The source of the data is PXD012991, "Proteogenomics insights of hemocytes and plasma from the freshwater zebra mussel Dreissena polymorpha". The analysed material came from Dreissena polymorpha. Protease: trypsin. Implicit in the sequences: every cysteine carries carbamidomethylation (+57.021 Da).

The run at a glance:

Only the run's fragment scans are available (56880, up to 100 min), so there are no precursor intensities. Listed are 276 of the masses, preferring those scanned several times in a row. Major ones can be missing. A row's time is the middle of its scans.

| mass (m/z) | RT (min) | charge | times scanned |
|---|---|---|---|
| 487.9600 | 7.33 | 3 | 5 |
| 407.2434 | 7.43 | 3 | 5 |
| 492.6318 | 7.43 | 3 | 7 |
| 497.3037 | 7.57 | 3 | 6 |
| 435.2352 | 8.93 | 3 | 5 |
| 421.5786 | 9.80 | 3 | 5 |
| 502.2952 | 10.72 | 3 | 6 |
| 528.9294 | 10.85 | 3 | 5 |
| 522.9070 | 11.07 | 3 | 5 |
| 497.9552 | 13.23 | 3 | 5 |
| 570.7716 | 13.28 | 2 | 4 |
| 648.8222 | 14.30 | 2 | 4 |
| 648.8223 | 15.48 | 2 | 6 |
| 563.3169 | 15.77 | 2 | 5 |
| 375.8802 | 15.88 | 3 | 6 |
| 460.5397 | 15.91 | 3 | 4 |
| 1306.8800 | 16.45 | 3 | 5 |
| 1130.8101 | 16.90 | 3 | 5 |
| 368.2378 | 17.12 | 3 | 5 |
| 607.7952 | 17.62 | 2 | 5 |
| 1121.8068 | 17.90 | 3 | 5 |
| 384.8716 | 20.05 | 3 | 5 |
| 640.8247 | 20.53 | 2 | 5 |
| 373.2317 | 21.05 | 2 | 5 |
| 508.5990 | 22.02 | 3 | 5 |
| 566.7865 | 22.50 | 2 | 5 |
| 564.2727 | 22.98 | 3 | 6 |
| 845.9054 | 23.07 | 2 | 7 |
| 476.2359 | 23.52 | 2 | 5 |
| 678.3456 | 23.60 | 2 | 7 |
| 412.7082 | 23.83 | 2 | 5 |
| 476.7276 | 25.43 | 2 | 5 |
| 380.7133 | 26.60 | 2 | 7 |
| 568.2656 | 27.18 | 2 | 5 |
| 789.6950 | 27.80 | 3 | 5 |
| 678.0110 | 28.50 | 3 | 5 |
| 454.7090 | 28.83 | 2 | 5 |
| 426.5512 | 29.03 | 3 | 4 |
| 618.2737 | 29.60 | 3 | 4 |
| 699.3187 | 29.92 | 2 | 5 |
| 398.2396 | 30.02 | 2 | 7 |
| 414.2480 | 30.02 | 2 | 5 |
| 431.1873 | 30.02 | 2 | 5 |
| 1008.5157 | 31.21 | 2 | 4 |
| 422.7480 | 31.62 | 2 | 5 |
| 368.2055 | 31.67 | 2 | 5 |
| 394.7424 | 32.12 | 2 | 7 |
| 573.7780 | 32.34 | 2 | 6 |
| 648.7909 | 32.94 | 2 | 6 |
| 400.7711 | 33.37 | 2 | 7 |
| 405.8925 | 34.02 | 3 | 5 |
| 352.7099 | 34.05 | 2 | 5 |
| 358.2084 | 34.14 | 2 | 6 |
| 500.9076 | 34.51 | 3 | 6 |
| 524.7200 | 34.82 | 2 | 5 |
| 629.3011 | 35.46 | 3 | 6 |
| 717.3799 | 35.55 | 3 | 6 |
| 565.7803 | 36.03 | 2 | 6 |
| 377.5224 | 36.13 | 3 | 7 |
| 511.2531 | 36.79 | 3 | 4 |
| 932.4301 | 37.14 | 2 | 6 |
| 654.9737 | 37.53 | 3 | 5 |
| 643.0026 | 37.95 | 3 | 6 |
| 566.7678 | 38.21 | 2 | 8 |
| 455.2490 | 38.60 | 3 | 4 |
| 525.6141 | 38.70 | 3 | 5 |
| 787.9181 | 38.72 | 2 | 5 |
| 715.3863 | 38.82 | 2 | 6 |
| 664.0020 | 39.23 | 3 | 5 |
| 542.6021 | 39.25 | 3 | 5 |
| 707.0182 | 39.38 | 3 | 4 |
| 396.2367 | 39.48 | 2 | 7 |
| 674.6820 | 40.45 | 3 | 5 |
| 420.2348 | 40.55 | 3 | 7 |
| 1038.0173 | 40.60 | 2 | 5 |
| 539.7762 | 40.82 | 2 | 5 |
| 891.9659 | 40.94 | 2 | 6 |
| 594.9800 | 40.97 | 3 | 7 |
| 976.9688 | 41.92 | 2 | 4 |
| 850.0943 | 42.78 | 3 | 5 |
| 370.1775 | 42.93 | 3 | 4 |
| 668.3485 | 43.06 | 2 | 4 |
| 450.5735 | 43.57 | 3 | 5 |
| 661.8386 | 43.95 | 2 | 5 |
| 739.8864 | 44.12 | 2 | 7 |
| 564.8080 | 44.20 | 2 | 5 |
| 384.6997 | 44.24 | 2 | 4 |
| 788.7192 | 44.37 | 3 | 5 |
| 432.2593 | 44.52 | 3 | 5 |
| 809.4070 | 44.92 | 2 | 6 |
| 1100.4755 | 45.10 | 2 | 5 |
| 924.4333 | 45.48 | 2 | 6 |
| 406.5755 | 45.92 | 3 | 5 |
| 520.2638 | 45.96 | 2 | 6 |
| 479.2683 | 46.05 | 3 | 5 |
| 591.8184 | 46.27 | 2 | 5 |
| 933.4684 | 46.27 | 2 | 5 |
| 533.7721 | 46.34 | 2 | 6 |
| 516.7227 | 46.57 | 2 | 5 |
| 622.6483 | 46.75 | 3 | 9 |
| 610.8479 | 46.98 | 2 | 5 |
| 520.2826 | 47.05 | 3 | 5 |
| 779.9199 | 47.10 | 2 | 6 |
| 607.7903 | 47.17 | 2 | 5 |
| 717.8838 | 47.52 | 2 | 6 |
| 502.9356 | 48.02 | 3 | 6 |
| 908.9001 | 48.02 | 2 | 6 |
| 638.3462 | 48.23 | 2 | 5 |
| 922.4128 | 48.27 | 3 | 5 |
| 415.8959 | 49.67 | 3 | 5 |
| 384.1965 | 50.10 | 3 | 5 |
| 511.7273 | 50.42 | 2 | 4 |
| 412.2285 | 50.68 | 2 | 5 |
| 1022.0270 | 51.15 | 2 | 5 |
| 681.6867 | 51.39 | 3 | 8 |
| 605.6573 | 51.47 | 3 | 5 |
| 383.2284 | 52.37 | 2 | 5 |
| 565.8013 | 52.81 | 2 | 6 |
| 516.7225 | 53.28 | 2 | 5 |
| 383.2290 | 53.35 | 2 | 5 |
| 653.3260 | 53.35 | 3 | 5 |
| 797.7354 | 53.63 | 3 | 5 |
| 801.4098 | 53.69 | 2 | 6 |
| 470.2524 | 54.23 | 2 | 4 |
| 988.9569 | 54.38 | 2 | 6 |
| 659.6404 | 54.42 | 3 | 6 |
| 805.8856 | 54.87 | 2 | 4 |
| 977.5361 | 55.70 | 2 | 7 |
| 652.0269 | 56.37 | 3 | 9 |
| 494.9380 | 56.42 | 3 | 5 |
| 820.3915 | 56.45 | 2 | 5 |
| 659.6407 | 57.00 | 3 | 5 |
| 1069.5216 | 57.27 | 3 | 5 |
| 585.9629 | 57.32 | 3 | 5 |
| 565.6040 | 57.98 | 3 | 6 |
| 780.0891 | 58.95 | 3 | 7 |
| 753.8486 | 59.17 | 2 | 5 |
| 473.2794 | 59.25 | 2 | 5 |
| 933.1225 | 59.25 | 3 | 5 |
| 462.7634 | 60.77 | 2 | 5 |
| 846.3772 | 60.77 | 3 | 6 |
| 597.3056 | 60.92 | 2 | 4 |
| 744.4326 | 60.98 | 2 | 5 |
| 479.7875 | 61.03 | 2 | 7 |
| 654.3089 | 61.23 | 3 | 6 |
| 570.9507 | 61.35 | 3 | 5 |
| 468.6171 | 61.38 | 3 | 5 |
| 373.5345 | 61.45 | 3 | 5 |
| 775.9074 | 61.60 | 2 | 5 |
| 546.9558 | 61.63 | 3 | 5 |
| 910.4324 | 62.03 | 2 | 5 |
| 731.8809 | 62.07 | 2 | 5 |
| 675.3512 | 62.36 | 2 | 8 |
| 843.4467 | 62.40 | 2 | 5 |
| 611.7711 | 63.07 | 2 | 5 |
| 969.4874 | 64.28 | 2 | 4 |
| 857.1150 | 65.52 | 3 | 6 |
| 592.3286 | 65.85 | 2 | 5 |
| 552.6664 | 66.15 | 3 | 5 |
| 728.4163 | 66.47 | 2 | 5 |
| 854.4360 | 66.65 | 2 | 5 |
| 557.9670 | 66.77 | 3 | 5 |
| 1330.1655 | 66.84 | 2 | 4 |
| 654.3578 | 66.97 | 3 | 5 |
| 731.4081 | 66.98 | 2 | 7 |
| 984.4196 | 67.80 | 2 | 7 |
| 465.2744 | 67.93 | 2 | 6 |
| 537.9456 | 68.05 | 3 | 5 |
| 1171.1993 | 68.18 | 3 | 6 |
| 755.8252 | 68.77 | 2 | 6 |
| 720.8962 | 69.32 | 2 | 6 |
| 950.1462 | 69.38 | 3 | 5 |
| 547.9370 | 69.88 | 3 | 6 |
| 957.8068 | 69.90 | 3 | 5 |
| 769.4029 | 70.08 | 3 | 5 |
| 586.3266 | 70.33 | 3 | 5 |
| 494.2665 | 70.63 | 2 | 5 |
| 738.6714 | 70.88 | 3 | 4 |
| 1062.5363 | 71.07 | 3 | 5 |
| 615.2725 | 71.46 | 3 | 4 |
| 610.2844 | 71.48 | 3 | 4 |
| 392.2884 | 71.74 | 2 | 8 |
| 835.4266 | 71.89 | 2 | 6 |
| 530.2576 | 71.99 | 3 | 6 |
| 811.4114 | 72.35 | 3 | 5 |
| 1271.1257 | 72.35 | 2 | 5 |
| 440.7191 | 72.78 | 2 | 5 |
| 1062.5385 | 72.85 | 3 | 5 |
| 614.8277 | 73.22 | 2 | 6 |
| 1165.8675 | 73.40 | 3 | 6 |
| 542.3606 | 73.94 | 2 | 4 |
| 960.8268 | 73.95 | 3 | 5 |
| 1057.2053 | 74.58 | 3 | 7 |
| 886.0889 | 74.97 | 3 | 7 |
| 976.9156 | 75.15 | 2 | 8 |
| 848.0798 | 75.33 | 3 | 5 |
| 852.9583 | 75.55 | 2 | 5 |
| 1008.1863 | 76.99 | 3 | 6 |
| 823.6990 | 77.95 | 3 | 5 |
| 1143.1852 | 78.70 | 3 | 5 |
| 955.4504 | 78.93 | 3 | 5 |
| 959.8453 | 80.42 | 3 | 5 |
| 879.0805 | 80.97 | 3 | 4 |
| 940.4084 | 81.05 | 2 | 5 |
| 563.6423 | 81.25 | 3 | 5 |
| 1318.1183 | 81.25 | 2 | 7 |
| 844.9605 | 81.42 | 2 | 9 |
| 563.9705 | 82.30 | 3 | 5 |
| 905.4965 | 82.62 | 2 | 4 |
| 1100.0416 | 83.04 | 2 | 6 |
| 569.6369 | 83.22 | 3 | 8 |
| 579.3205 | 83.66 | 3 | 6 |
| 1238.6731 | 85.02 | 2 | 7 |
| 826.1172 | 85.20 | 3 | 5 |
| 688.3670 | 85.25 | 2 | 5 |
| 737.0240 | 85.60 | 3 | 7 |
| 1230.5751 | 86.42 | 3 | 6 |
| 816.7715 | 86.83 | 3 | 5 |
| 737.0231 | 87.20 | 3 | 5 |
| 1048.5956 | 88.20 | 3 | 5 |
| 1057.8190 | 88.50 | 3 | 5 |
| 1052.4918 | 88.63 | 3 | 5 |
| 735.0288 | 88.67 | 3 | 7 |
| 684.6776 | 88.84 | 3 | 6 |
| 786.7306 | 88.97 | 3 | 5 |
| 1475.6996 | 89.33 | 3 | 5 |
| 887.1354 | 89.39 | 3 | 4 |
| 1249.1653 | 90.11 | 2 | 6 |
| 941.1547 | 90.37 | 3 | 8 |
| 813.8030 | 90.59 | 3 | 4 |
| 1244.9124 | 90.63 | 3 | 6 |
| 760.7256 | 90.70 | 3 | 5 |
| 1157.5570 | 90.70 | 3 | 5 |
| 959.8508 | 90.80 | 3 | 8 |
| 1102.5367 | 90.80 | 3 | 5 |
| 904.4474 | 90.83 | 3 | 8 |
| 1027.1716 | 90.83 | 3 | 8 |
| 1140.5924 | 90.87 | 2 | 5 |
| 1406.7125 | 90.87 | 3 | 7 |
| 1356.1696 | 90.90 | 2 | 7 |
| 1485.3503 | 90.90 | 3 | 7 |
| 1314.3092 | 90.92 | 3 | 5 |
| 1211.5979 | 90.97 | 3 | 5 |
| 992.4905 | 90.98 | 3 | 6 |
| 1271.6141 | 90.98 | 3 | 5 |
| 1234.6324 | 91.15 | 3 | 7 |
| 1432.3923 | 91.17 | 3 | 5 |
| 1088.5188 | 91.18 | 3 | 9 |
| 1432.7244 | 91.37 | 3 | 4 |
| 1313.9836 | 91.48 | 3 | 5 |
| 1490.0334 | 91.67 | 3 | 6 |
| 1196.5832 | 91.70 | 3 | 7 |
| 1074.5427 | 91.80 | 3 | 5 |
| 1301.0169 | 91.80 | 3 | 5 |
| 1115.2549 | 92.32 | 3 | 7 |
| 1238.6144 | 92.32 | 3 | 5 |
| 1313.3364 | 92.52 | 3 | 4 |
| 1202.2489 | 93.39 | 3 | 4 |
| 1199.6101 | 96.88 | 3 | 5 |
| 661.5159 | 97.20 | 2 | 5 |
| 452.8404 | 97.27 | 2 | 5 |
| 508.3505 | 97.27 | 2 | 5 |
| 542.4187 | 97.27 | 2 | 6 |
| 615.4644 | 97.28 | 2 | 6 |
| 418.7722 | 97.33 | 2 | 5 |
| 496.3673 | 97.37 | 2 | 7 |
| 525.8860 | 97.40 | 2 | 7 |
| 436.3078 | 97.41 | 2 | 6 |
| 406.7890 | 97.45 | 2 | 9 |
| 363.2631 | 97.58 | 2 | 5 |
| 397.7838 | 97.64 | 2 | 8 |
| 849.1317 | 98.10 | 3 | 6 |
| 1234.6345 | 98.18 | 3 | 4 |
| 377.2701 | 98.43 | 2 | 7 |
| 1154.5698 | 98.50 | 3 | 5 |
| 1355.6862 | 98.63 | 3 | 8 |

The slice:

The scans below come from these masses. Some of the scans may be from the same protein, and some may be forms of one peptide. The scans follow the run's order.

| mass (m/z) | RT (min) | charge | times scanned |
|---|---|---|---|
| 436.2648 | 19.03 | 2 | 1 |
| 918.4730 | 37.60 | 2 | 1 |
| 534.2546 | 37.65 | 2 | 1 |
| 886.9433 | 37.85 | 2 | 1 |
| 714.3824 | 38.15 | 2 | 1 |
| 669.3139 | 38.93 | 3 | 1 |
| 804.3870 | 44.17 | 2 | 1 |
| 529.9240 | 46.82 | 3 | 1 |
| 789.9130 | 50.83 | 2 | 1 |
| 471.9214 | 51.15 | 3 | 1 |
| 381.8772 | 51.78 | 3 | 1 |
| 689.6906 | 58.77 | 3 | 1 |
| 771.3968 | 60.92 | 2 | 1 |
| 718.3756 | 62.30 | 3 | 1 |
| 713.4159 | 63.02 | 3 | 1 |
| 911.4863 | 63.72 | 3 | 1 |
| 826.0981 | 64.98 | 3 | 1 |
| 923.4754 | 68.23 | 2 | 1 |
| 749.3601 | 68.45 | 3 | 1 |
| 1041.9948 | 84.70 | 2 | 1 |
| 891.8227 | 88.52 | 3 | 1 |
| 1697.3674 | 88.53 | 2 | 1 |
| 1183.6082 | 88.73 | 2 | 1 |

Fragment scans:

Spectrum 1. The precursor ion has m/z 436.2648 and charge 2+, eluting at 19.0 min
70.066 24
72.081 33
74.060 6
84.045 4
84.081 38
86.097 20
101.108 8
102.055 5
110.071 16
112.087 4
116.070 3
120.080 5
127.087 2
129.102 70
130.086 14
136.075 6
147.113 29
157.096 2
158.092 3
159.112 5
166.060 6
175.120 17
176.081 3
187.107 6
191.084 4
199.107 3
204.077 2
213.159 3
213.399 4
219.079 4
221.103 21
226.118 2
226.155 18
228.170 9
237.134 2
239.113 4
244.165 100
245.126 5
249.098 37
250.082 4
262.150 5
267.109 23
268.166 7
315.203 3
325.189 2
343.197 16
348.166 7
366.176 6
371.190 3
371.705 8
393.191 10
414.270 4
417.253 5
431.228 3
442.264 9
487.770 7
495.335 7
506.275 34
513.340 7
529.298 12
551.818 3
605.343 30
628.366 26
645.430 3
Top hit: VSVKVDPK [98%]
Protein: Aconitate hydratase, mitochondrial (DPMN_035060, A0A9D4RML8)
Peak labels:
| m/z | ion |
|---|---|
| 70.066 | imm P |
| 72.081 | imm V |
| 84.081 | imm K-NH3 |
| 101.108 | imm K |
| 129.102 | y1-H2O |
| 130.086 | y1-NH3 |
| 147.113 | y1 |
| 159.112 | a2 |
| 187.107 | b2 |
| 226.155 | y2-H2O |
| 244.165 | y2 |
| 268.166 | b3-H2O |
| 315.203 | internal SVK |
| 343.197 | internal KVD |
| 414.270 | b4 |
| 442.264 | internal VKVD |
| 513.340 | b5 |
| 628.366 | b6 |

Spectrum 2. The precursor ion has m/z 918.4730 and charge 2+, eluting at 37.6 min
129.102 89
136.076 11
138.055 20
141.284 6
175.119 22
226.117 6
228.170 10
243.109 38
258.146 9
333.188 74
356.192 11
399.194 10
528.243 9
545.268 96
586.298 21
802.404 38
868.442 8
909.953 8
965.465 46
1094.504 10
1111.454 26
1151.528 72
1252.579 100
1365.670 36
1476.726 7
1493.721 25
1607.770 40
Top hit: VKNQLTGEYGTVPDTGR as its M+1 isotope [99%]
Protein: Aconitate hydratase, mitochondrial (DPMN_035060, A0A9D4RML8)
Peak labels:
| m/z | ion |
|---|---|
| 136.076 | imm Y |
| 175.119 | y1 |
| 228.170 | b2 |
| 243.109 | internal NQ |
| 258.146 | internal GTV |
| 333.188 | y3 |
| 356.192 | internal NQL |
| 528.243 | y5-NH3 |
| 545.268 | y5 |
| 802.404 | y8 |
| 868.442 | y16^2 |
| 965.465 | y9 |
| 1094.504 | y10 |
| 1151.528 | y11 |
| 1252.579 | y12 |
| 1365.670 | y13 |
| 1493.721 | y14 |
| 1607.770 | y15 |

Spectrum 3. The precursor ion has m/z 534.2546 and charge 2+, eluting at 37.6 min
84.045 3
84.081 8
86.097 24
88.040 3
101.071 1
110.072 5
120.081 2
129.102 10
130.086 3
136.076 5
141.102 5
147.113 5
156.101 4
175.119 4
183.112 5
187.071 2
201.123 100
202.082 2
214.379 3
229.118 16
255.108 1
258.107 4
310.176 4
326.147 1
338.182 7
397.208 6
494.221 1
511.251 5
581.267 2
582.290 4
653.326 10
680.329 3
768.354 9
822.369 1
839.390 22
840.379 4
Top hit: DIADAANSYK [99%]
Protein: Aconitate hydratase, mitochondrial (DPMN_035060, A0A9D4RML8)
Peak labels:
| m/z | ion |
|---|---|
| 84.081 | imm K-NH3 |
| 86.097 | imm L/I |
| 88.040 | a1 |
| 129.102 | y1-H2O |
| 130.086 | y1-NH3 |
| 136.076 | imm Y |
| 147.113 | y1 |
| 187.071 | internal AD |
| 201.123 | a2 |
| 202.082 | internal NS |
| 229.118 | b2 |
| 258.107 | internal ADA |
| 310.176 | y2 |
| 397.208 | y3 |
| 494.221 | y4-NH3 |
| 511.251 | y4 |
| 582.290 | y5 |
| 653.326 | y6 |
| 768.354 | y7 |
| 822.369 | y8-NH3 |
| 839.390 | y8 |

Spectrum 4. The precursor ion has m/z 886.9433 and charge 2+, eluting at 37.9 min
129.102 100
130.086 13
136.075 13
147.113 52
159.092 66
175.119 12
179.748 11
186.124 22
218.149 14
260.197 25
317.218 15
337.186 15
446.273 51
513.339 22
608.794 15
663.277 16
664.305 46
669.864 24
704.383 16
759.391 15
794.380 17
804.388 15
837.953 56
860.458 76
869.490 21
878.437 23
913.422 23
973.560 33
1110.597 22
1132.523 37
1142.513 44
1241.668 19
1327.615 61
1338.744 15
Top hit: GKCTTDHISAAGQWLK [99%]
Protein: Aconitate hydratase, mitochondrial (DPMN_035060, A0A9D4RML8)
Peak labels:
| m/z | ion |
|---|---|
| 129.102 | y1-H2O |
| 130.086 | y1-NH3 |
| 147.113 | y1 |
| 159.092 | imm W |
| 186.124 | b2 |
| 260.197 | y2 |
| 446.273 | y3 |
| 663.277 | b6 |
| 664.305 | b13^2 |
| 794.380 | y14^2 |
| 860.458 | y8 |
| 878.437 | p-NH3^2 |
| 913.422 | b8 |
| 973.560 | y9 |
| 1110.597 | y10 |
| 1142.513 | b11 |
| 1327.615 | b13 |

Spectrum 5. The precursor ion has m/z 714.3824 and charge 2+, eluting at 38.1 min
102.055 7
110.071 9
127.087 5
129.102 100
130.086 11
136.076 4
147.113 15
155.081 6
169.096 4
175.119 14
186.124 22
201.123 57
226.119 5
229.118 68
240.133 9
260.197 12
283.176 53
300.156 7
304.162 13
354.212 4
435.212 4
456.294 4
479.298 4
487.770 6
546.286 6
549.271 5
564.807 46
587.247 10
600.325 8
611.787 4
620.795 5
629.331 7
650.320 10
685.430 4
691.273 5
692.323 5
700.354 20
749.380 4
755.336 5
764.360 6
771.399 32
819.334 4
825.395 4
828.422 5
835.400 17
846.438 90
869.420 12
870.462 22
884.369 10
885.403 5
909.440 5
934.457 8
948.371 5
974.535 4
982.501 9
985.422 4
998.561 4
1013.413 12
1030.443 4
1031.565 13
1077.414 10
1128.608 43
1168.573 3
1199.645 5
Top hit: DLAPGKPVTCEIK [99%]
Protein: Aconitate hydratase, mitochondrial (DPMN_035060, A0A9D4RML8)
Peak labels:
| m/z | ion |
|---|---|
| 102.055 | imm E |
| 127.087 | internal PG-CO |
| 129.102 | y1-H2O |
| 130.086 | y1-NH3 |
| 147.113 | y1 |
| 155.081 | internal PG |
| 169.096 | internal AP |
| 186.124 | internal GK |
| 201.123 | a2 |
| 226.119 | internal APG |
| 229.118 | b2 |
| 260.197 | y2 |
| 283.176 | internal PGK |
| 300.156 | b3 |
| 354.212 | internal APGK |
| 479.298 | internal PGKPV |
| 487.770 | y8^2 |
| 549.271 | y4 |
| 564.807 | y10^2 |
| 587.247 | internal PVTCE |
| 600.325 | y11^2 |
| 650.320 | y5 |
| 749.380 | y6 |
| 828.422 | y7-H2O |
| 846.438 | y7 |
| 974.535 | y8 |
| 1031.565 | y9 |
| 1128.608 | y10 |
| 1168.573 | b11 |
| 1199.645 | y11 |
Further peaks fit a co-eluting peptide: ERM[Oxidation]EEQEEKVAAM[Oxidation]LEER (3+, m/z 713.66): y1 175.119, y2 304.162, y4 546.286, b5 691.273, y6 764.360, b6 819.334, y7 835.400, b7 948.371, b8 1077.414

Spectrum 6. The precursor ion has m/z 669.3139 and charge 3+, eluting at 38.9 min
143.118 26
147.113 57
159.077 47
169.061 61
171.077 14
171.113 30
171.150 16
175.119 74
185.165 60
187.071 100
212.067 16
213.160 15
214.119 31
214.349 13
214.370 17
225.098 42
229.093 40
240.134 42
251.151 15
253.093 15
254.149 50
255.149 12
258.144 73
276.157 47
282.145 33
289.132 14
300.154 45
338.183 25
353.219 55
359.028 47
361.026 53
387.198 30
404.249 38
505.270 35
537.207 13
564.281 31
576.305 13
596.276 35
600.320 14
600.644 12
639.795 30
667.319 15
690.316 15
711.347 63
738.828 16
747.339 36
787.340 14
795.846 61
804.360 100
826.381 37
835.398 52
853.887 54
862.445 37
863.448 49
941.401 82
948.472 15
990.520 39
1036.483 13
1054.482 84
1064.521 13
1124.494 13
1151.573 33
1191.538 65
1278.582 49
Top hit: no peptide assigned

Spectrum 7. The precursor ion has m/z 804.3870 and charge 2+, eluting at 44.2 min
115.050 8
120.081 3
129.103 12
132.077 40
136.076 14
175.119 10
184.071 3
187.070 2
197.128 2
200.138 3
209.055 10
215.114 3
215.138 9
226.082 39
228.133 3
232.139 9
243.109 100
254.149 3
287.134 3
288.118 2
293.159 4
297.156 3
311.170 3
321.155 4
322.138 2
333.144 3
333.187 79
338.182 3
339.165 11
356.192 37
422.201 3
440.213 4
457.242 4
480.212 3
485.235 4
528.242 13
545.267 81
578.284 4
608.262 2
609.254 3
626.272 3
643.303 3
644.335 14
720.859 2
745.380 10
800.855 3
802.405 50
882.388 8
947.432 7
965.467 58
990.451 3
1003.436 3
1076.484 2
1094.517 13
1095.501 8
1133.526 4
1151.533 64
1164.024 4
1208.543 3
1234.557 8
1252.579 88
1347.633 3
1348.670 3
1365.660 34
Top hit: NQLTGEYGTVPDTGR [99%]
Protein: Aconitate hydratase, mitochondrial (DPMN_035060, A0A9D4RML8)
Peak labels:
| m/z | ion |
|---|---|
| 136.076 | imm Y |
| 175.119 | y1 |
| 187.070 | internal GE |
| 197.128 | internal VP |
| 215.114 | a2 |
| 215.138 | internal LT |
| 226.082 | b2-NH3 |
| 232.139 | y2 |
| 243.109 | b2 |
| 288.118 | internal TGE |
| 322.138 | internal YGT |
| 333.187 | y3 |
| 338.182 | b3-H2O |
| 339.165 | b3-NH3 |
| 356.192 | b3 |
| 440.213 | b4-NH3 |
| 457.242 | b4 |
| 528.242 | y5-NH3 |
| 545.267 | y5 |
| 626.272 | b6-NH3 |
| 643.303 | b6 |
| 644.335 | y6 |
| 745.380 | y7 |
| 802.405 | y8 |
| 965.467 | y9 |
| 1094.517 | y10 |
| 1133.526 | y11-H2O |
| 1151.533 | y11 |
| 1234.557 | y12-H2O |
| 1252.579 | y12 |
| 1365.660 | y13 |

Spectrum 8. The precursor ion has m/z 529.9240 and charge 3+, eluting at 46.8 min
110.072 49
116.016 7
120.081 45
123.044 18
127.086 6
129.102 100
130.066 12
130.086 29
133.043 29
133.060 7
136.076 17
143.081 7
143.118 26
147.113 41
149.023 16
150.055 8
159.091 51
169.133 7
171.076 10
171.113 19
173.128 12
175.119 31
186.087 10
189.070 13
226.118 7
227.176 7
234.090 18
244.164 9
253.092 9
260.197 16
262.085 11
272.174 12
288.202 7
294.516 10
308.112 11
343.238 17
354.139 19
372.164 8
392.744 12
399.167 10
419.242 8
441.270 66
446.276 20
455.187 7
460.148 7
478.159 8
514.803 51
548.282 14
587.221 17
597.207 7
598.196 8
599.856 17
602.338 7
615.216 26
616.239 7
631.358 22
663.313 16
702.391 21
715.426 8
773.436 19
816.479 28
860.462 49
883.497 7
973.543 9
Relative to scan 4, the neutral mass is about 185.12 Da lighter. The peaks in common include scan 4's y1, y2, y3, y8 and y9. Moved by the same mass: scan 4's b6 to 478.159 (b4 here).
Top hit: CTTDHISAAGQWLK [99%]
Protein: Aconitate hydratase, mitochondrial (DPMN_035060, A0A9D4RML8)
Peak labels:
| m/z | ion |
|---|---|
| 110.072 | imm H |
| 129.102 | y1-H2O |
| 130.086 | y1-NH3 |
| 133.043 | a1 |
| 147.113 | y1 |
| 159.091 | imm W |
| 234.090 | a2 |
| 260.197 | y2 |
| 262.085 | b2 |
| 308.112 | b5^2 |
| 354.139 | internal TDH |
| 372.164 | internal GQW |
| 399.167 | b7-H2O^2 |
| 446.276 | y3 |
| 455.187 | internal TTDH |
| 460.148 | b4-H2O |
| 478.159 | b4 |
| 587.221 | a5 |
| 597.207 | b5-H2O |
| 615.216 | b5 |
| 631.358 | y5 |
| 702.391 | y6 |
| 773.436 | y7 |
| 860.462 | y8 |
| 973.543 | y9 |

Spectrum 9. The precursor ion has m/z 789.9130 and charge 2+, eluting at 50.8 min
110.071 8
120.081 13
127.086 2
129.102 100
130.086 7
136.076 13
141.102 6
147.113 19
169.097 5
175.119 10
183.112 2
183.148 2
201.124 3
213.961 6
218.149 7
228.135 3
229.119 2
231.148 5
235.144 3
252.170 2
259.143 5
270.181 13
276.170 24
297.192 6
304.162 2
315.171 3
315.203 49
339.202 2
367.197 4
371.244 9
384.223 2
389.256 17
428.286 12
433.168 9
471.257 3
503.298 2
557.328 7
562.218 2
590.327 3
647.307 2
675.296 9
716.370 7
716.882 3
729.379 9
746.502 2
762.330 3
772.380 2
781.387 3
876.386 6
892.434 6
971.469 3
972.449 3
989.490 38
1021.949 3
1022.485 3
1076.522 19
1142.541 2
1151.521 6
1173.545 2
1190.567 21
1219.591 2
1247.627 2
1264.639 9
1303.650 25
Top hit: FKLNSPYGDELPAK [99%]
Protein: Aconitate hydratase, mitochondrial (DPMN_035060, A0A9D4RML8)
Peak labels:
| m/z | ion |
|---|---|
| 120.081 | imm F |
| 129.102 | y1-H2O |
| 130.086 | y1-NH3 |
| 136.076 | imm Y |
| 141.102 | internal PA-CO |
| 147.113 | y1 |
| 169.097 | internal PA |
| 201.124 | y2-NH3 |
| 218.149 | y2 |
| 228.135 | internal LN |
| 259.143 | b2-NH3 |
| 276.170 | b2 |
| 297.192 | y3-H2O |
| 315.203 | y3 |
| 371.244 | b3-H2O |
| 389.256 | b3 |
| 428.286 | y4 |
| 433.168 | internal PYGD |
| 503.298 | b4 |
| 557.328 | y5 |
| 590.327 | b5 |
| 675.296 | internal PYGDEL |
| 716.370 | y13^2 |
| 729.379 | y7 |
| 892.434 | y8 |
| 989.490 | y9 |
| 1022.485 | b9 |
| 1076.522 | y10 |
| 1151.521 | b10 |
| 1173.545 | y11-NH3 |
| 1190.567 | y11 |
| 1303.650 | y12 |

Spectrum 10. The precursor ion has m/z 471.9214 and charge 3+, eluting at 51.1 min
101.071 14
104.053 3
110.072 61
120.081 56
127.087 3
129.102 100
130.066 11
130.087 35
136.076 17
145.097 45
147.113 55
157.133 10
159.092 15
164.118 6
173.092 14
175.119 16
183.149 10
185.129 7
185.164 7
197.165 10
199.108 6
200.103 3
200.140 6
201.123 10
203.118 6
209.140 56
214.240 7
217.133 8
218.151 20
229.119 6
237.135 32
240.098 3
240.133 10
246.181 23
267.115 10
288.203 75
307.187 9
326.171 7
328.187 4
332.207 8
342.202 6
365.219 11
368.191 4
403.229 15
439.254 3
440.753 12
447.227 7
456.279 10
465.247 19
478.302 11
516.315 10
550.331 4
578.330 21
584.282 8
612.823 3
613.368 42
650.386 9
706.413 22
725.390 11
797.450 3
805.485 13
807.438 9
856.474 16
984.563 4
Top hit: TAQEKGWPLDIR [99%]
Protein: Aconitate hydratase, mitochondrial (DPMN_035060, A0A9D4RML8)
Peak labels:
| m/z | ion |
|---|---|
| 101.071 | imm Q |
| 145.097 | a2 |
| 159.092 | imm W |
| 173.092 | b2 |
| 175.119 | y1 |
| 288.203 | y2 |
| 307.187 | y5^2 |
| 326.171 | internal PLD |
| 342.202 | internal LDI |
| 403.229 | y3 |
| 439.254 | internal PLDI |
| 516.315 | y4 |
| 612.823 | y10-NH3^2 |
| 613.368 | y5 |
| 856.474 | y7 |
| 984.563 | y8 |

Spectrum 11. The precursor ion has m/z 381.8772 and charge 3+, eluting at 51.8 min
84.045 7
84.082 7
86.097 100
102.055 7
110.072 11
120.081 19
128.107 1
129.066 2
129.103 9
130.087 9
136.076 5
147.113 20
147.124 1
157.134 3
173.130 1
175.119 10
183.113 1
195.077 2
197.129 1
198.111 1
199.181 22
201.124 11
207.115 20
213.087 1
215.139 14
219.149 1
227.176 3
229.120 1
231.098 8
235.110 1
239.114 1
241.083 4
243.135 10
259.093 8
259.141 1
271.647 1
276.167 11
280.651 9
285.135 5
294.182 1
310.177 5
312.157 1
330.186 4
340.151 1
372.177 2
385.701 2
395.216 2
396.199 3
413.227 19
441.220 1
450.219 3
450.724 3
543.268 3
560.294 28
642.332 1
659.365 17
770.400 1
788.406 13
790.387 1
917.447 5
Top hit: LLEEVFHTR [99%]
Protein: Uncharacterized protein (DPMN_117890, A0A9D4GJ52)
Peak labels:
| m/z | ion |
|---|---|
| 84.045 | imm E-H2O |
| 86.097 | imm L/I |
| 102.055 | imm E |
| 110.072 | imm H |
| 120.081 | imm F |
| 175.119 | y1 |
| 198.111 | y3-H2O^2 |
| 199.181 | a2 |
| 201.124 | internal EV-CO |
| 207.115 | y3^2 |
| 215.139 | internal LE-CO |
| 227.176 | b2 |
| 229.120 | internal EV |
| 231.098 | internal EE-CO |
| 239.114 | internal HT |
| 241.083 | internal EE-H2O |
| 243.135 | internal LE |
| 259.093 | internal EE |
| 259.141 | y2-NH3 |
| 271.647 | y4-H2O^2 |
| 276.167 | y2 |
| 280.651 | y4^2 |
| 285.135 | internal FH |
| 330.186 | y5^2 |
| 372.177 | internal LEE |
| 385.701 | y6-H2O^2 |
| 395.216 | y3-H2O |
| 396.199 | y3-NH3 |
| 413.227 | y3 |
| 450.219 | y7-H2O^2 |
| 450.724 | y7-H2O^2 M+1 |
| 543.268 | y4-NH3 |
| 560.294 | y4 |
| 642.332 | y5-NH3 |
| 659.365 | y5 |
| 770.400 | y6-H2O |
| 788.406 | y6 |
| 917.447 | y7 |

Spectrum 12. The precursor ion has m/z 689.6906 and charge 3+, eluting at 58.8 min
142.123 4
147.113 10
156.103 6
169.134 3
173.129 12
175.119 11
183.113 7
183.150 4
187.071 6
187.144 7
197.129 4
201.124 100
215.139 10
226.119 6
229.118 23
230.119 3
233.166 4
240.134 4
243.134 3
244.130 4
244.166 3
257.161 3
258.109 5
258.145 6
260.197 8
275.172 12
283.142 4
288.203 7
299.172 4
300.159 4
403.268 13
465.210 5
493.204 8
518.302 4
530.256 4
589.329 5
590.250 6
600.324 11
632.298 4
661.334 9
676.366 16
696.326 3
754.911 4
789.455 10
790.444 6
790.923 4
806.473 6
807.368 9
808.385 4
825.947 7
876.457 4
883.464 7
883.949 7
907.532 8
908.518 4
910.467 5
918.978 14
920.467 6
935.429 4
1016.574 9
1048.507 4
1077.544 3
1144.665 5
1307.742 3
Top hit: DIADAANSYKNLLSADKGAK as its M+2 isotope [99%]
Protein: Aconitate hydratase, mitochondrial (DPMN_035060, A0A9D4RML8)
Peak labels:
| m/z | ion |
|---|---|
| 147.113 | y1 |
| 187.071 | internal AD |
| 201.124 | a2 |
| 229.118 | b2 |
| 230.119 | b2 M+1 |
| 244.130 | internal DK |
| 257.161 | y3-H2O |
| 258.109 | internal ADA |
| 258.145 | y3-NH3 |
| 275.172 | y3 |
| 300.159 | b3 |
| 403.268 | y4 |
| 518.302 | y5 |
| 589.329 | y6 |
| 676.366 | y7 |
| 754.911 | y14^2 |
| 789.455 | y8 |
| 825.947 | y16^2 |
| 883.464 | y17^2 |
| 910.467 | y18-NH3^2 |
| 918.978 | y18^2 |
| 1016.574 | y10 |
| 1144.665 | y11 |
| 1307.742 | y12 |

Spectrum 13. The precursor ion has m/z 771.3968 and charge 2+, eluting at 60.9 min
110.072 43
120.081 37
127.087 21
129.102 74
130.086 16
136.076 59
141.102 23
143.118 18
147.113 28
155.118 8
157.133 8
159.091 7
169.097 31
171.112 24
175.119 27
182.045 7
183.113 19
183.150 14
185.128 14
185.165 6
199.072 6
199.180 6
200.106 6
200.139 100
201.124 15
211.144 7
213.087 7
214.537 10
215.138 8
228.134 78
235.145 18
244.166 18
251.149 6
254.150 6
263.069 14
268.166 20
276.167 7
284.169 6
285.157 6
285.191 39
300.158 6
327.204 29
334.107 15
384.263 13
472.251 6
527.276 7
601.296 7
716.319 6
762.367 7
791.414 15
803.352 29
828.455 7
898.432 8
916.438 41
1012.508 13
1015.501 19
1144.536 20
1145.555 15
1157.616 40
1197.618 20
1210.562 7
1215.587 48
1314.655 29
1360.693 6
Top hit: NIVAEVLSDETSHK [99%]
Protein: Uncharacterized protein (DPMN_182819, A0A9D4I506)
Peak labels:
| m/z | ion |
|---|---|
| 110.072 | imm H |
| 129.102 | y1-H2O |
| 130.086 | y1-NH3 |
| 143.118 | internal VA-CO |
| 147.113 | y1 |
| 171.112 | internal VA |
| 183.113 | internal LS-H2O |
| 200.139 | a2 |
| 201.124 | internal LS |
| 228.134 | b2 |
| 284.169 | y2 |
| 327.204 | b3 |
| 472.251 | y4 |
| 527.276 | b5 |
| 601.296 | y5 |
| 716.319 | y6 |
| 803.352 | y7 |
| 898.432 | y8-H2O |
| 916.438 | y8 |
| 1015.501 | y9 |
| 1144.536 | y10 |
| 1215.587 | y11 |
| 1314.655 | y12 |

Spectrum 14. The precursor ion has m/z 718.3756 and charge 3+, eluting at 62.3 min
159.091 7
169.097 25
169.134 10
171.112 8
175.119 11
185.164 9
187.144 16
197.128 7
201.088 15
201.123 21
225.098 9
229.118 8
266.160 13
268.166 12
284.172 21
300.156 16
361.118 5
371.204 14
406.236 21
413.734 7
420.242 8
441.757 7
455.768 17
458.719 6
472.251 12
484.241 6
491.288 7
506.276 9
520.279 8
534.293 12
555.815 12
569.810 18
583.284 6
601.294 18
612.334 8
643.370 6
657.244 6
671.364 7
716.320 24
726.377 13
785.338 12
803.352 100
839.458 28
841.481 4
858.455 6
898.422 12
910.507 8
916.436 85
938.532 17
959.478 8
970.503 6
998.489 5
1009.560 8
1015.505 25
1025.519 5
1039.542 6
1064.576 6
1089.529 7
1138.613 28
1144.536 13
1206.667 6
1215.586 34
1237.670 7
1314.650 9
Against scan 13, this peptide measures about 611.33 Da heavier. The peaks in common include that scan's y5, y6, y7, y8, y9, y10, y11 and y12. Moved by the same mass: that scan's b2 to 839.458 (b8 here), b3 to 938.532 (b9 here), b5 to 1138.613 (b11 here).
Top hit: APVTDKNIVAEVLSDETSHK [99%]
Protein: Uncharacterized protein (DPMN_182819, A0A9D4I506)
Peak labels:
| m/z | ion |
|---|---|
| 169.097 | b2 |
| 169.134 | internal PV-CO |
| 171.112 | internal VA |
| 197.128 | internal PV |
| 201.088 | internal AE |
| 201.123 | internal VT |
| 225.098 | internal SH |
| 229.118 | internal EV |
| 266.160 | y2-H2O |
| 268.166 | b3 |
| 284.172 | y2 |
| 300.156 | internal VAE |
| 371.204 | y3 |
| 458.719 | y8^2 |
| 472.251 | y4 |
| 484.241 | b5 |
| 569.810 | b11^2 |
| 583.284 | y5-H2O |
| 601.294 | y5 |
| 612.334 | b6 |
| 716.320 | y6 |
| 726.377 | b7 |
| 785.338 | y7-H2O |
| 803.352 | y7 |
| 839.458 | b8 |
| 898.422 | y8-H2O |
| 916.436 | y8 |
| 938.532 | b9 |
| 1009.560 | b10 |
| 1015.505 | y9 |
| 1138.613 | b11 |
| 1144.536 | y10 |
| 1215.586 | y11 |
| 1237.670 | b12 |
| 1314.650 | y12 |

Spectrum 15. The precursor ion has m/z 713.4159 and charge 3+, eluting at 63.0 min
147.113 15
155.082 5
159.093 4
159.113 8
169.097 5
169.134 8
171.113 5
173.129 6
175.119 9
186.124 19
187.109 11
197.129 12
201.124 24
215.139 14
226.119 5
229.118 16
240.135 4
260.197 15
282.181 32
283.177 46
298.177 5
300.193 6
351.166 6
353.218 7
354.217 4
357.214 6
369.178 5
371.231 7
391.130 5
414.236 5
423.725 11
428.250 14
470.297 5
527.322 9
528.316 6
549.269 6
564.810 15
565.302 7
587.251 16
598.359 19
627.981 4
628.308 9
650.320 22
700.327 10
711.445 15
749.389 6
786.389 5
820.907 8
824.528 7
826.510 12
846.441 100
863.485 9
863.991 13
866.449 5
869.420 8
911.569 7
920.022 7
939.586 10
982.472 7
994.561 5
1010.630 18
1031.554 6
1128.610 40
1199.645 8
Compared with scan 5, this peptide measures about 710.48 Da heavier. Shared peaks include scan 5's y4, y5, y6, y7, y9, y10, y10^2 and y11. Shifted by that mass: that scan's b2 to 939.586 (b9 here), b3 to 1010.630 (b10 here).
Top hit: VSLLGLKDLAPGKPVTCEIK [99%]
Protein: Aconitate hydratase, mitochondrial (DPMN_035060, A0A9D4RML8)
Peak labels:
| m/z | ion |
|---|---|
| 147.113 | y1 |
| 155.082 | internal PG |
| 159.113 | a2 |
| 169.097 | b2-H2O |
| 169.134 | internal PV-CO |
| 171.113 | internal LG |
| 173.129 | internal SL-CO |
| 186.124 | internal GK |
| 187.109 | b2 |
| 197.129 | internal PV |
| 201.124 | internal SL |
| 226.119 | internal APG |
| 229.118 | internal DL |
| 260.197 | y2 |
| 282.181 | b3-H2O |
| 283.177 | internal PGK |
| 298.177 | internal PVT |
| 300.193 | b3 |
| 354.217 | internal APGK |
| 357.214 | internal LKD |
| 371.231 | y3-H2O |
| 391.130 | internal TCE |
| 414.236 | internal GLKD |
| 423.725 | y7^2 |
| 428.250 | internal KDLA |
| 470.297 | b5 |
| 549.269 | y4 |
| 564.810 | y10^2 |
| 587.251 | internal PVTCE |
| 650.320 | y5 |
| 749.389 | y6 |
| 826.510 | b8 |
| 846.441 | y7 |
| 863.485 | y16^2 |
| 863.991 | y16^2 M+1 |
| 920.022 | y17^2 |
| 939.586 | b9 |
| 1010.630 | b10 |
| 1031.554 | y9 |
| 1128.610 | y10 |
| 1199.645 | y11 |

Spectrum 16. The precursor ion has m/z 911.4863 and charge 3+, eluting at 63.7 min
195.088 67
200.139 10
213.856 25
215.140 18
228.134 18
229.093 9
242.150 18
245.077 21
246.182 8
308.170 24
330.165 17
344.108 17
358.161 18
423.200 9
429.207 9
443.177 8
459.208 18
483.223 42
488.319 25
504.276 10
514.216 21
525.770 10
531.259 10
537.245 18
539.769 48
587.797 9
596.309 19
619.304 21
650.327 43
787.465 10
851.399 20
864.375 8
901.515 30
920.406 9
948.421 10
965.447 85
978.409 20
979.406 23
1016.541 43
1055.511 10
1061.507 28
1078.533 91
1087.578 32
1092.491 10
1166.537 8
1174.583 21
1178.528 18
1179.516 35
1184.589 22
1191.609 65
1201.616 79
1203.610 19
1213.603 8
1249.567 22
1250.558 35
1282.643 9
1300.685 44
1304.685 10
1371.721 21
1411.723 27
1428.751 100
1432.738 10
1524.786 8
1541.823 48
Top hit: GHLDNISNNLLIGAVNADNGEINKVK [99%]
Protein: Aconitate hydratase, mitochondrial (DPMN_035060, A0A9D4RML8)
Peak labels:
| m/z | ion |
|---|---|
| 195.088 | b2 |
| 200.139 | internal NI-CO |
| 228.134 | internal NI |
| 229.093 | internal NN |
| 242.150 | internal IGA |
| 246.182 | y2 |
| 308.170 | b3 |
| 423.200 | b4 |
| 429.207 | internal NISN |
| 483.223 | b9^2 |
| 488.319 | y4 |
| 531.259 | b10-NH3^2 |
| 537.245 | b5 |
| 539.769 | b10^2 |
| 587.797 | b11-NH3^2 |
| 596.309 | b11^2 |
| 650.327 | b6 |
| 787.465 | y7 |
| 851.399 | b8 |
| 901.515 | y8 |
| 948.421 | b9-NH3 |
| 965.447 | b9 |
| 1016.541 | y9 |
| 1061.507 | b10-NH3 |
| 1078.533 | b10 |
| 1087.578 | y10 |
| 1174.583 | b11-NH3 |
| 1184.589 | y11-NH3 |
| 1191.609 | b11 |
| 1201.616 | y11 |
| 1300.685 | y12 |
| 1304.685 | b12 |
| 1371.721 | y13 |
| 1411.723 | y14-NH3 |
| 1428.751 | y14 |
| 1432.738 | b14 |
| 1524.786 | y15-NH3 |
| 1541.823 | y15 |

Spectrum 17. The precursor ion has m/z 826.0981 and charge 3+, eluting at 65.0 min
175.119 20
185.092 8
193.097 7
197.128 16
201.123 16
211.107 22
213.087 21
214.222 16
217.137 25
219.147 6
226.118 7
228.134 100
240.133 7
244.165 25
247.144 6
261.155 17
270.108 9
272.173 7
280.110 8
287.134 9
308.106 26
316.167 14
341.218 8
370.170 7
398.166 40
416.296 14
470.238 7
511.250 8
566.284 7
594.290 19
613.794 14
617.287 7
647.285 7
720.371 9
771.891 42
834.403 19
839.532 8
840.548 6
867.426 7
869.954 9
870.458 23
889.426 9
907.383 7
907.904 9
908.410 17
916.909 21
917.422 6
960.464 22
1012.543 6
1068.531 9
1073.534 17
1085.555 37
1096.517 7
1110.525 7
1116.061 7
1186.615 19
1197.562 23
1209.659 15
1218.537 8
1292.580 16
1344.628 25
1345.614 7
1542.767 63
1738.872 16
Top hit: VQLPDGQPVPCVLLANKCDQPK [90%]
Protein: Ras-related protein Rab (DPMN_187578, A0A9D4IAJ9)
Peak labels:
| m/z | ion |
|---|---|
| 211.107 | b2-NH3 |
| 228.134 | b2 |
| 244.165 | y2 |
| 270.108 | internal PDG |
| 341.218 | b3 |
| 398.166 | internal PDGQ |
| 594.290 | internal PDGQPV |
| 647.285 | y5 |
| 720.371 | b7-H2O |
| 771.891 | y13^2 |
| 869.954 | y15^2 |
| 889.426 | y7 |
| 960.464 | y8 |
| 1068.531 | y19^2 |
| 1073.534 | y9 |
| 1116.061 | y20-H2O^2 |
| 1186.615 | y10 |
| 1542.767 | y13 |
| 1738.872 | y15 |

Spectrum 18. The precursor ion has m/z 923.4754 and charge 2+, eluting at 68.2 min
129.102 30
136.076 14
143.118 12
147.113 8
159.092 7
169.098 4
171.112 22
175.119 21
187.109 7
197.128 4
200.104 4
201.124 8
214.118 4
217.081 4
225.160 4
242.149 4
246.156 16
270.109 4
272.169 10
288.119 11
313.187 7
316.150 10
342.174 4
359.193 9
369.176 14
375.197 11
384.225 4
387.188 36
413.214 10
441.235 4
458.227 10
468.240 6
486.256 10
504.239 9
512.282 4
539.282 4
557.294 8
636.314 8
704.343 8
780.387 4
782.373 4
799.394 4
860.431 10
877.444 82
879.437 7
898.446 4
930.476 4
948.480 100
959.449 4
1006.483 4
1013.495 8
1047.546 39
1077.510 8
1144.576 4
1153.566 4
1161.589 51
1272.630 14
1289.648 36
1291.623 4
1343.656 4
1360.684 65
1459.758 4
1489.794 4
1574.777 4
Top hit: VATDVAQNVAPYLEEAR [99%]
Protein: sphinganine-1-phosphate aldolase (DPMN_034766, A0A9D4RK11)
Peak labels:
| m/z | ion |
|---|---|
| 136.076 | imm Y |
| 143.118 | a2 |
| 169.098 | internal AP |
| 171.112 | b2 |
| 175.119 | y1 |
| 200.104 | internal AQ |
| 214.118 | internal NV |
| 217.081 | internal TD |
| 246.156 | y2 |
| 270.109 | internal ATD-H2O |
| 288.119 | internal ATD |
| 316.150 | internal TDV |
| 359.193 | a4 |
| 369.176 | b4-H2O |
| 375.197 | y3 |
| 387.188 | b4 |
| 413.214 | internal VAQN |
| 468.240 | b5-H2O |
| 486.256 | b5 |
| 504.239 | y4 |
| 539.282 | b6-H2O |
| 557.294 | b6 |
| 780.387 | y6 |
| 782.373 | b8-NH3 |
| 799.394 | b8 |
| 877.444 | y7 |
| 930.476 | y8-H2O |
| 948.480 | y8 |
| 1047.546 | y9 |
| 1144.576 | y10-NH3 |
| 1161.589 | y10 |
| 1272.630 | y11-NH3 |
| 1289.648 | y11 |
| 1343.656 | y12-NH3 |
| 1360.684 | y12 |
| 1459.758 | y13 |
| 1574.777 | y14 |

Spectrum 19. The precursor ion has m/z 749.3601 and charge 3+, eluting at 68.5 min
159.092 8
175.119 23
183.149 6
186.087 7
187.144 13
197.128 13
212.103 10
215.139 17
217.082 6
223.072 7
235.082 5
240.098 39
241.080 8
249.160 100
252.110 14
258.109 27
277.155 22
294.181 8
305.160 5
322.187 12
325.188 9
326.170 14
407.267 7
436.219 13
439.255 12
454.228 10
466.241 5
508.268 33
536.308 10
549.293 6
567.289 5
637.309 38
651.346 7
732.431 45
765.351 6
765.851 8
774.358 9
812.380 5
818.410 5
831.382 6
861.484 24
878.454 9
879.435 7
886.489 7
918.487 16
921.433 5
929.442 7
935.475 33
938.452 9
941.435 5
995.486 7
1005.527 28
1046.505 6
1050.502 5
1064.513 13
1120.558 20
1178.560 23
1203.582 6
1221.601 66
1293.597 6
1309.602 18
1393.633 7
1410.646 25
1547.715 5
Top hit: EQITLNHTMNEGQIEWFR [99%]
Protein: Aconitate hydratase, mitochondrial (DPMN_035060, A0A9D4RML8)
Peak labels:
| m/z | ion |
|---|---|
| 159.092 | imm W |
| 175.119 | y1 |
| 186.087 | internal GQ |
| 187.144 | internal IT-CO |
| 197.128 | internal IT-H2O |
| 215.139 | internal IT |
| 240.098 | b2-H2O |
| 241.080 | b2-NH3 |
| 252.110 | internal NH |
| 258.109 | b2 |
| 305.160 | y2-NH3 |
| 322.187 | y2 |
| 454.228 | b4-H2O |
| 466.241 | internal TLNH |
| 508.268 | y3 |
| 637.309 | y4 |
| 765.351 | y12-H2O^2 |
| 765.851 | y12-NH3^2 |
| 774.358 | y12^2 |
| 818.410 | b7-H2O |
| 831.382 | y13^2 |
| 878.454 | y6 |
| 929.442 | y15-H2O^2 |
| 935.475 | y7 |
| 938.452 | y15^2 |
| 1046.505 | y8-H2O |
| 1050.502 | b9-H2O |
| 1064.513 | y8 |
| 1178.560 | y9 |
| 1293.597 | b11-H2O |
| 1309.602 | y10 |
| 1393.633 | y11-NH3 |
| 1410.646 | y11 |
| 1547.715 | y12 |
Further peaks fit a co-eluting peptide: YITDSGEPVELFK (2+, m/z 749.38): b2 277.155, y2 294.181, y3 407.267, y4 536.308, y6 732.431, y9 1005.527, y10 1120.558, y11 1221.601

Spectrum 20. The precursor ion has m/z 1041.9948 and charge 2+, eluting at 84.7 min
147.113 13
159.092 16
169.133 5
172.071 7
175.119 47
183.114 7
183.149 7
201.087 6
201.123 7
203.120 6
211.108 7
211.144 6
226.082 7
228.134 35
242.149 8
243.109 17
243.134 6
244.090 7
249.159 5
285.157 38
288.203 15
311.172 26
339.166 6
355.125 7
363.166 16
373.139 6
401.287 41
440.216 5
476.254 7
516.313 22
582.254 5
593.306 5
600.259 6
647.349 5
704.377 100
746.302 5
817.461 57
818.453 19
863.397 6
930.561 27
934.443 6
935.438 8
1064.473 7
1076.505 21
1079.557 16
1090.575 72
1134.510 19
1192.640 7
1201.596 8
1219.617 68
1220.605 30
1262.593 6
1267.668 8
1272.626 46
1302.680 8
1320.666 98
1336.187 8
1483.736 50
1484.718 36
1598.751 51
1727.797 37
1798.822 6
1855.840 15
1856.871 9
Top hit: LNGAEDYTECLLGMDLLR [99%]
Protein: Secernin-2 (DPMN_063396, A0A9D4HJ25)
Peak labels:
| m/z | ion |
|---|---|
| 172.071 | internal NG |
| 175.119 | y1 |
| 201.087 | internal AE |
| 211.108 | b2-NH3 |
| 228.134 | b2 |
| 243.109 | internal NGA |
| 285.157 | b3 |
| 288.203 | y2 |
| 339.166 | b4-NH3 |
| 401.287 | y3 |
| 516.313 | y4 |
| 582.254 | b6-H2O |
| 600.259 | b6 |
| 647.349 | y5 |
| 704.377 | y6 |
| 746.302 | b7-NH3 |
| 817.461 | y7 |
| 1090.575 | y9 |
| 1201.596 | y10-H2O |
| 1219.617 | y10 |
| 1320.666 | y11 |
| 1483.736 | y12 |
| 1598.751 | y13 |
| 1727.797 | y14 |
| 1798.822 | y15 |
| 1855.840 | y16 |

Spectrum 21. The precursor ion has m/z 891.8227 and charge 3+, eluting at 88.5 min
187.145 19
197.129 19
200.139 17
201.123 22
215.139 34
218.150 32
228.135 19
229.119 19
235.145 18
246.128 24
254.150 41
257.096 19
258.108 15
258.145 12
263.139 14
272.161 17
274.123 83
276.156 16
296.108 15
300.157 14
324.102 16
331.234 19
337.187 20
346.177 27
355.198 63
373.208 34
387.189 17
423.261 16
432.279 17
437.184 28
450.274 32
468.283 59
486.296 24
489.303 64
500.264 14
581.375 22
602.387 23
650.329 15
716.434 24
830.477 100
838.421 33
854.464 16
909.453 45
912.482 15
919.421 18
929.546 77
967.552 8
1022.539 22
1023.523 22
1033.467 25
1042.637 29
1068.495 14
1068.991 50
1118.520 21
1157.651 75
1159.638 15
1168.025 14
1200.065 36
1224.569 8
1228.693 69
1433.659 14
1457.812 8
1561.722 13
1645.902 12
Top hit: no confident match

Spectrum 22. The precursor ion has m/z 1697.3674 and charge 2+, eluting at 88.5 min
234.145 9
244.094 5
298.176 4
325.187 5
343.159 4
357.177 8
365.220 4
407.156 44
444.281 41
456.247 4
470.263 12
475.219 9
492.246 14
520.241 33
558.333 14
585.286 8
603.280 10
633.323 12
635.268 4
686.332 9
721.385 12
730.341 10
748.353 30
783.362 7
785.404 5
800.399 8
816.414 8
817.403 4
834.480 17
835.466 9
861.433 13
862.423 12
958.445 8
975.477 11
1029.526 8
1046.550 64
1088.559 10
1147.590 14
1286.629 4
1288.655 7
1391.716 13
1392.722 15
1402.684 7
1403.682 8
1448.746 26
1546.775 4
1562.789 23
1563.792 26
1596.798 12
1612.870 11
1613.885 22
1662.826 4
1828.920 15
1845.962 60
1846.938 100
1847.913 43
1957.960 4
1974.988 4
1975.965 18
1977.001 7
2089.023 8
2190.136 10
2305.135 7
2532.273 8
Top hit: YDQIIDINLDTLEPSVN[Deamidated]GPFTPDLYNPISK as its M+1 isotope [90%]
Protein: Aconitate hydratase, mitochondrial (DPMN_035060, A0A9D4RML8)
Peak labels:
| m/z | ion |
|---|---|
| 234.145 | y2 |
| 244.094 | internal DQ |
| 298.176 | internal PIS |
| 325.187 | internal NPI |
| 343.159 | internal DIN |
| 357.177 | internal DQI |
| 407.156 | b3 |
| 444.281 | y4 |
| 456.247 | internal IDIN |
| 470.263 | internal DQII |
| 492.246 | a4 |
| 520.241 | b4 |
| 558.333 | y5 |
| 603.280 | internal PDLYN |
| 633.323 | b5 |
| 721.385 | y6 |
| 730.341 | b6-H2O |
| 748.353 | b6 |
| 834.480 | y7 |
| 861.433 | b7 |
| 958.445 | b8-NH3 |
| 975.477 | b8 |
| 1029.526 | y9-NH3 |
| 1046.550 | y9 |
| 1088.559 | b9 |
| 1147.590 | y10 |
| 1286.629 | b11-H2O |
| 1391.716 | y12 |
| 1392.722 | y12 M+1 |
| 1448.746 | y13 |
| 1546.775 | b13 |
| 1563.792 | y14 |
| 1662.826 | y15 |
| 1828.920 | y17-H2O |
| 1846.938 | y17 |
| 1957.960 | y18-H2O |
| 1975.965 | y18 |
| 2089.023 | y19 |
| 2190.136 | y20 |
| 2305.135 | y21 |
| 2532.273 | y23 |

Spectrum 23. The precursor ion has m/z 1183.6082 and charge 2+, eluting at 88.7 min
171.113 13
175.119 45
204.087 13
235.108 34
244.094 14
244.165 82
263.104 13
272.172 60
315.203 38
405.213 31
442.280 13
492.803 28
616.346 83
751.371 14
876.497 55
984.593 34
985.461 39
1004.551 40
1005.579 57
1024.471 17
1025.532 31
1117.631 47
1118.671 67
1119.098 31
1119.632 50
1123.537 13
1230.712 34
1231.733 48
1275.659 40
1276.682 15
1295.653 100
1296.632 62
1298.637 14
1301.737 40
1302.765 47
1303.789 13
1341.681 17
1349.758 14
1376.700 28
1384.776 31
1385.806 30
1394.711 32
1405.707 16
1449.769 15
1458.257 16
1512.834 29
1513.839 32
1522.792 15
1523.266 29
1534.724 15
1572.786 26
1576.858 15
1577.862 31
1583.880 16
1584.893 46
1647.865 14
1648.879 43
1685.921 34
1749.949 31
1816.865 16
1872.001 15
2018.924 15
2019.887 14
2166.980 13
Top hit: VAMQDATAQM[Oxidation]ALLQFISSGLPR as its M+2 isotope [85%]; or VAMQDATAQ[Deamidated]M[Oxidation]ALLQFISSGLPR as its M+1 isotope [10%]
Protein: Aconitate hydratase, mitochondrial (DPMN_035060, A0A9D4RML8)
Peak labels for the leading candidate:
| m/z | ion |
|---|---|
| 171.113 | b2 |
| 175.119 | y1 |
| 272.172 | y2 |
| 442.280 | y4 |
| 616.346 | y6 |
| 876.497 | y8 |
| 1004.551 | y9 |
| 1117.631 | y10 |
| 1230.712 | y11 |
| 1301.737 | y12 |
| 1576.858 | y14 |
| 1577.862 | y14 M+1 |
| 1647.865 | y15 |
| 1648.879 | y15 M+1 |

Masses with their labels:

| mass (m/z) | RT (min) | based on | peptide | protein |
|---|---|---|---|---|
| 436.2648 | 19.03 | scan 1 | VSVKVDPK | Aconitate hydratase, mitochondrial (A0A9D4RML8) |
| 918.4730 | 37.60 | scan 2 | VKNQLTGEYGTVPDTGR as its M+1 isotope | Aconitate hydratase, mitochondrial (A0A9D4RML8) |
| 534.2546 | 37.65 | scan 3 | DIADAANSYK | Aconitate hydratase, mitochondrial (A0A9D4RML8) |
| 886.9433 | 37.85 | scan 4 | GKCTTDHISAAGQWLK | Aconitate hydratase, mitochondrial (A0A9D4RML8) |
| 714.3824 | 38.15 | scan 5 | DLAPGKPVTCEIK | Aconitate hydratase, mitochondrial (A0A9D4RML8) |
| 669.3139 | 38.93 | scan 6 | no label | - |
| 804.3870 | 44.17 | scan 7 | NQLTGEYGTVPDTGR | Aconitate hydratase, mitochondrial (A0A9D4RML8) |
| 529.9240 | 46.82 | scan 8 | CTTDHISAAGQWLK | Aconitate hydratase, mitochondrial (A0A9D4RML8) |
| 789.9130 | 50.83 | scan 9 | FKLNSPYGDELPAK | Aconitate hydratase, mitochondrial (A0A9D4RML8) |
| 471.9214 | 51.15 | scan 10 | TAQEKGWPLDIR | Aconitate hydratase, mitochondrial (A0A9D4RML8) |
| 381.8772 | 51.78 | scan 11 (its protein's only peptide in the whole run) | LLEEVFHTR | Uncharacterized protein (A0A9D4GJ52) (rests on one peptide) |
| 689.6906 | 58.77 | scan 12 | DIADAANSYKNLLSADKGAK as its M+2 isotope | Aconitate hydratase, mitochondrial (A0A9D4RML8) |
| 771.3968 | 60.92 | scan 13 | NIVAEVLSDETSHK | Uncharacterized protein (A0A9D4I506) |
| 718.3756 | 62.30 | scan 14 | APVTDKNIVAEVLSDETSHK | Uncharacterized protein (A0A9D4I506) |
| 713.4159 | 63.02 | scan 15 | VSLLGLKDLAPGKPVTCEIK | Aconitate hydratase, mitochondrial (A0A9D4RML8) |
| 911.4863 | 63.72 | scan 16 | GHLDNISNNLLIGAVNADNGEINKVK | Aconitate hydratase, mitochondrial (A0A9D4RML8) |
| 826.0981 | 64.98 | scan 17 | VQLPDGQPVPCVLLANKCDQPK | Ras-related protein Rab (A0A9D4IAJ9) |
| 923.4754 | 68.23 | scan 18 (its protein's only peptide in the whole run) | VATDVAQNVAPYLEEAR | sphinganine-1-phosphate aldolase (A0A9D4RK11) (rests on one peptide) |
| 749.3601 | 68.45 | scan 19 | EQITLNHTMNEGQIEWFR | Aconitate hydratase, mitochondrial (A0A9D4RML8) |
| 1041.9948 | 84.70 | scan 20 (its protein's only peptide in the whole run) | LNGAEDYTECLLGMDLLR | Secernin-2 (A0A9D4HJ25) (rests on one peptide) |
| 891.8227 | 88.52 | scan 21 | no label | - |
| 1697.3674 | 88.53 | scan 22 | YDQIIDINLDTLEPSVN[Deamidated]GPFTPDLYNPISK as its M+1 isotope | Aconitate hydratase, mitochondrial (A0A9D4RML8) |
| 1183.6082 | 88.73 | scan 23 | VAMQDATAQM[Oxidation]ALLQFISSGLPR as its M+2 isotope | Aconitate hydratase, mitochondrial (A0A9D4RML8) |

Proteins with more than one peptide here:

- Scans 1, 2, 3, 4, 5, 7, 8, 9, 10, 12, 15, 16, 19, 22 and 23: 15 peptides of Aconitate hydratase, mitochondrial (DPMN_035060, A0A9D4RML8). These scans cover residues 123-144, 341-390, 394-405, 549-562, 581-588, 617-632, 635-675, 751-770 and 777-794 of its 808 residues.
- Scans 13 and 14: 2 peptides of Uncharacterized protein (DPMN_182819, A0A9D4I506). These scans cover residues 147-166 of its 204 residues.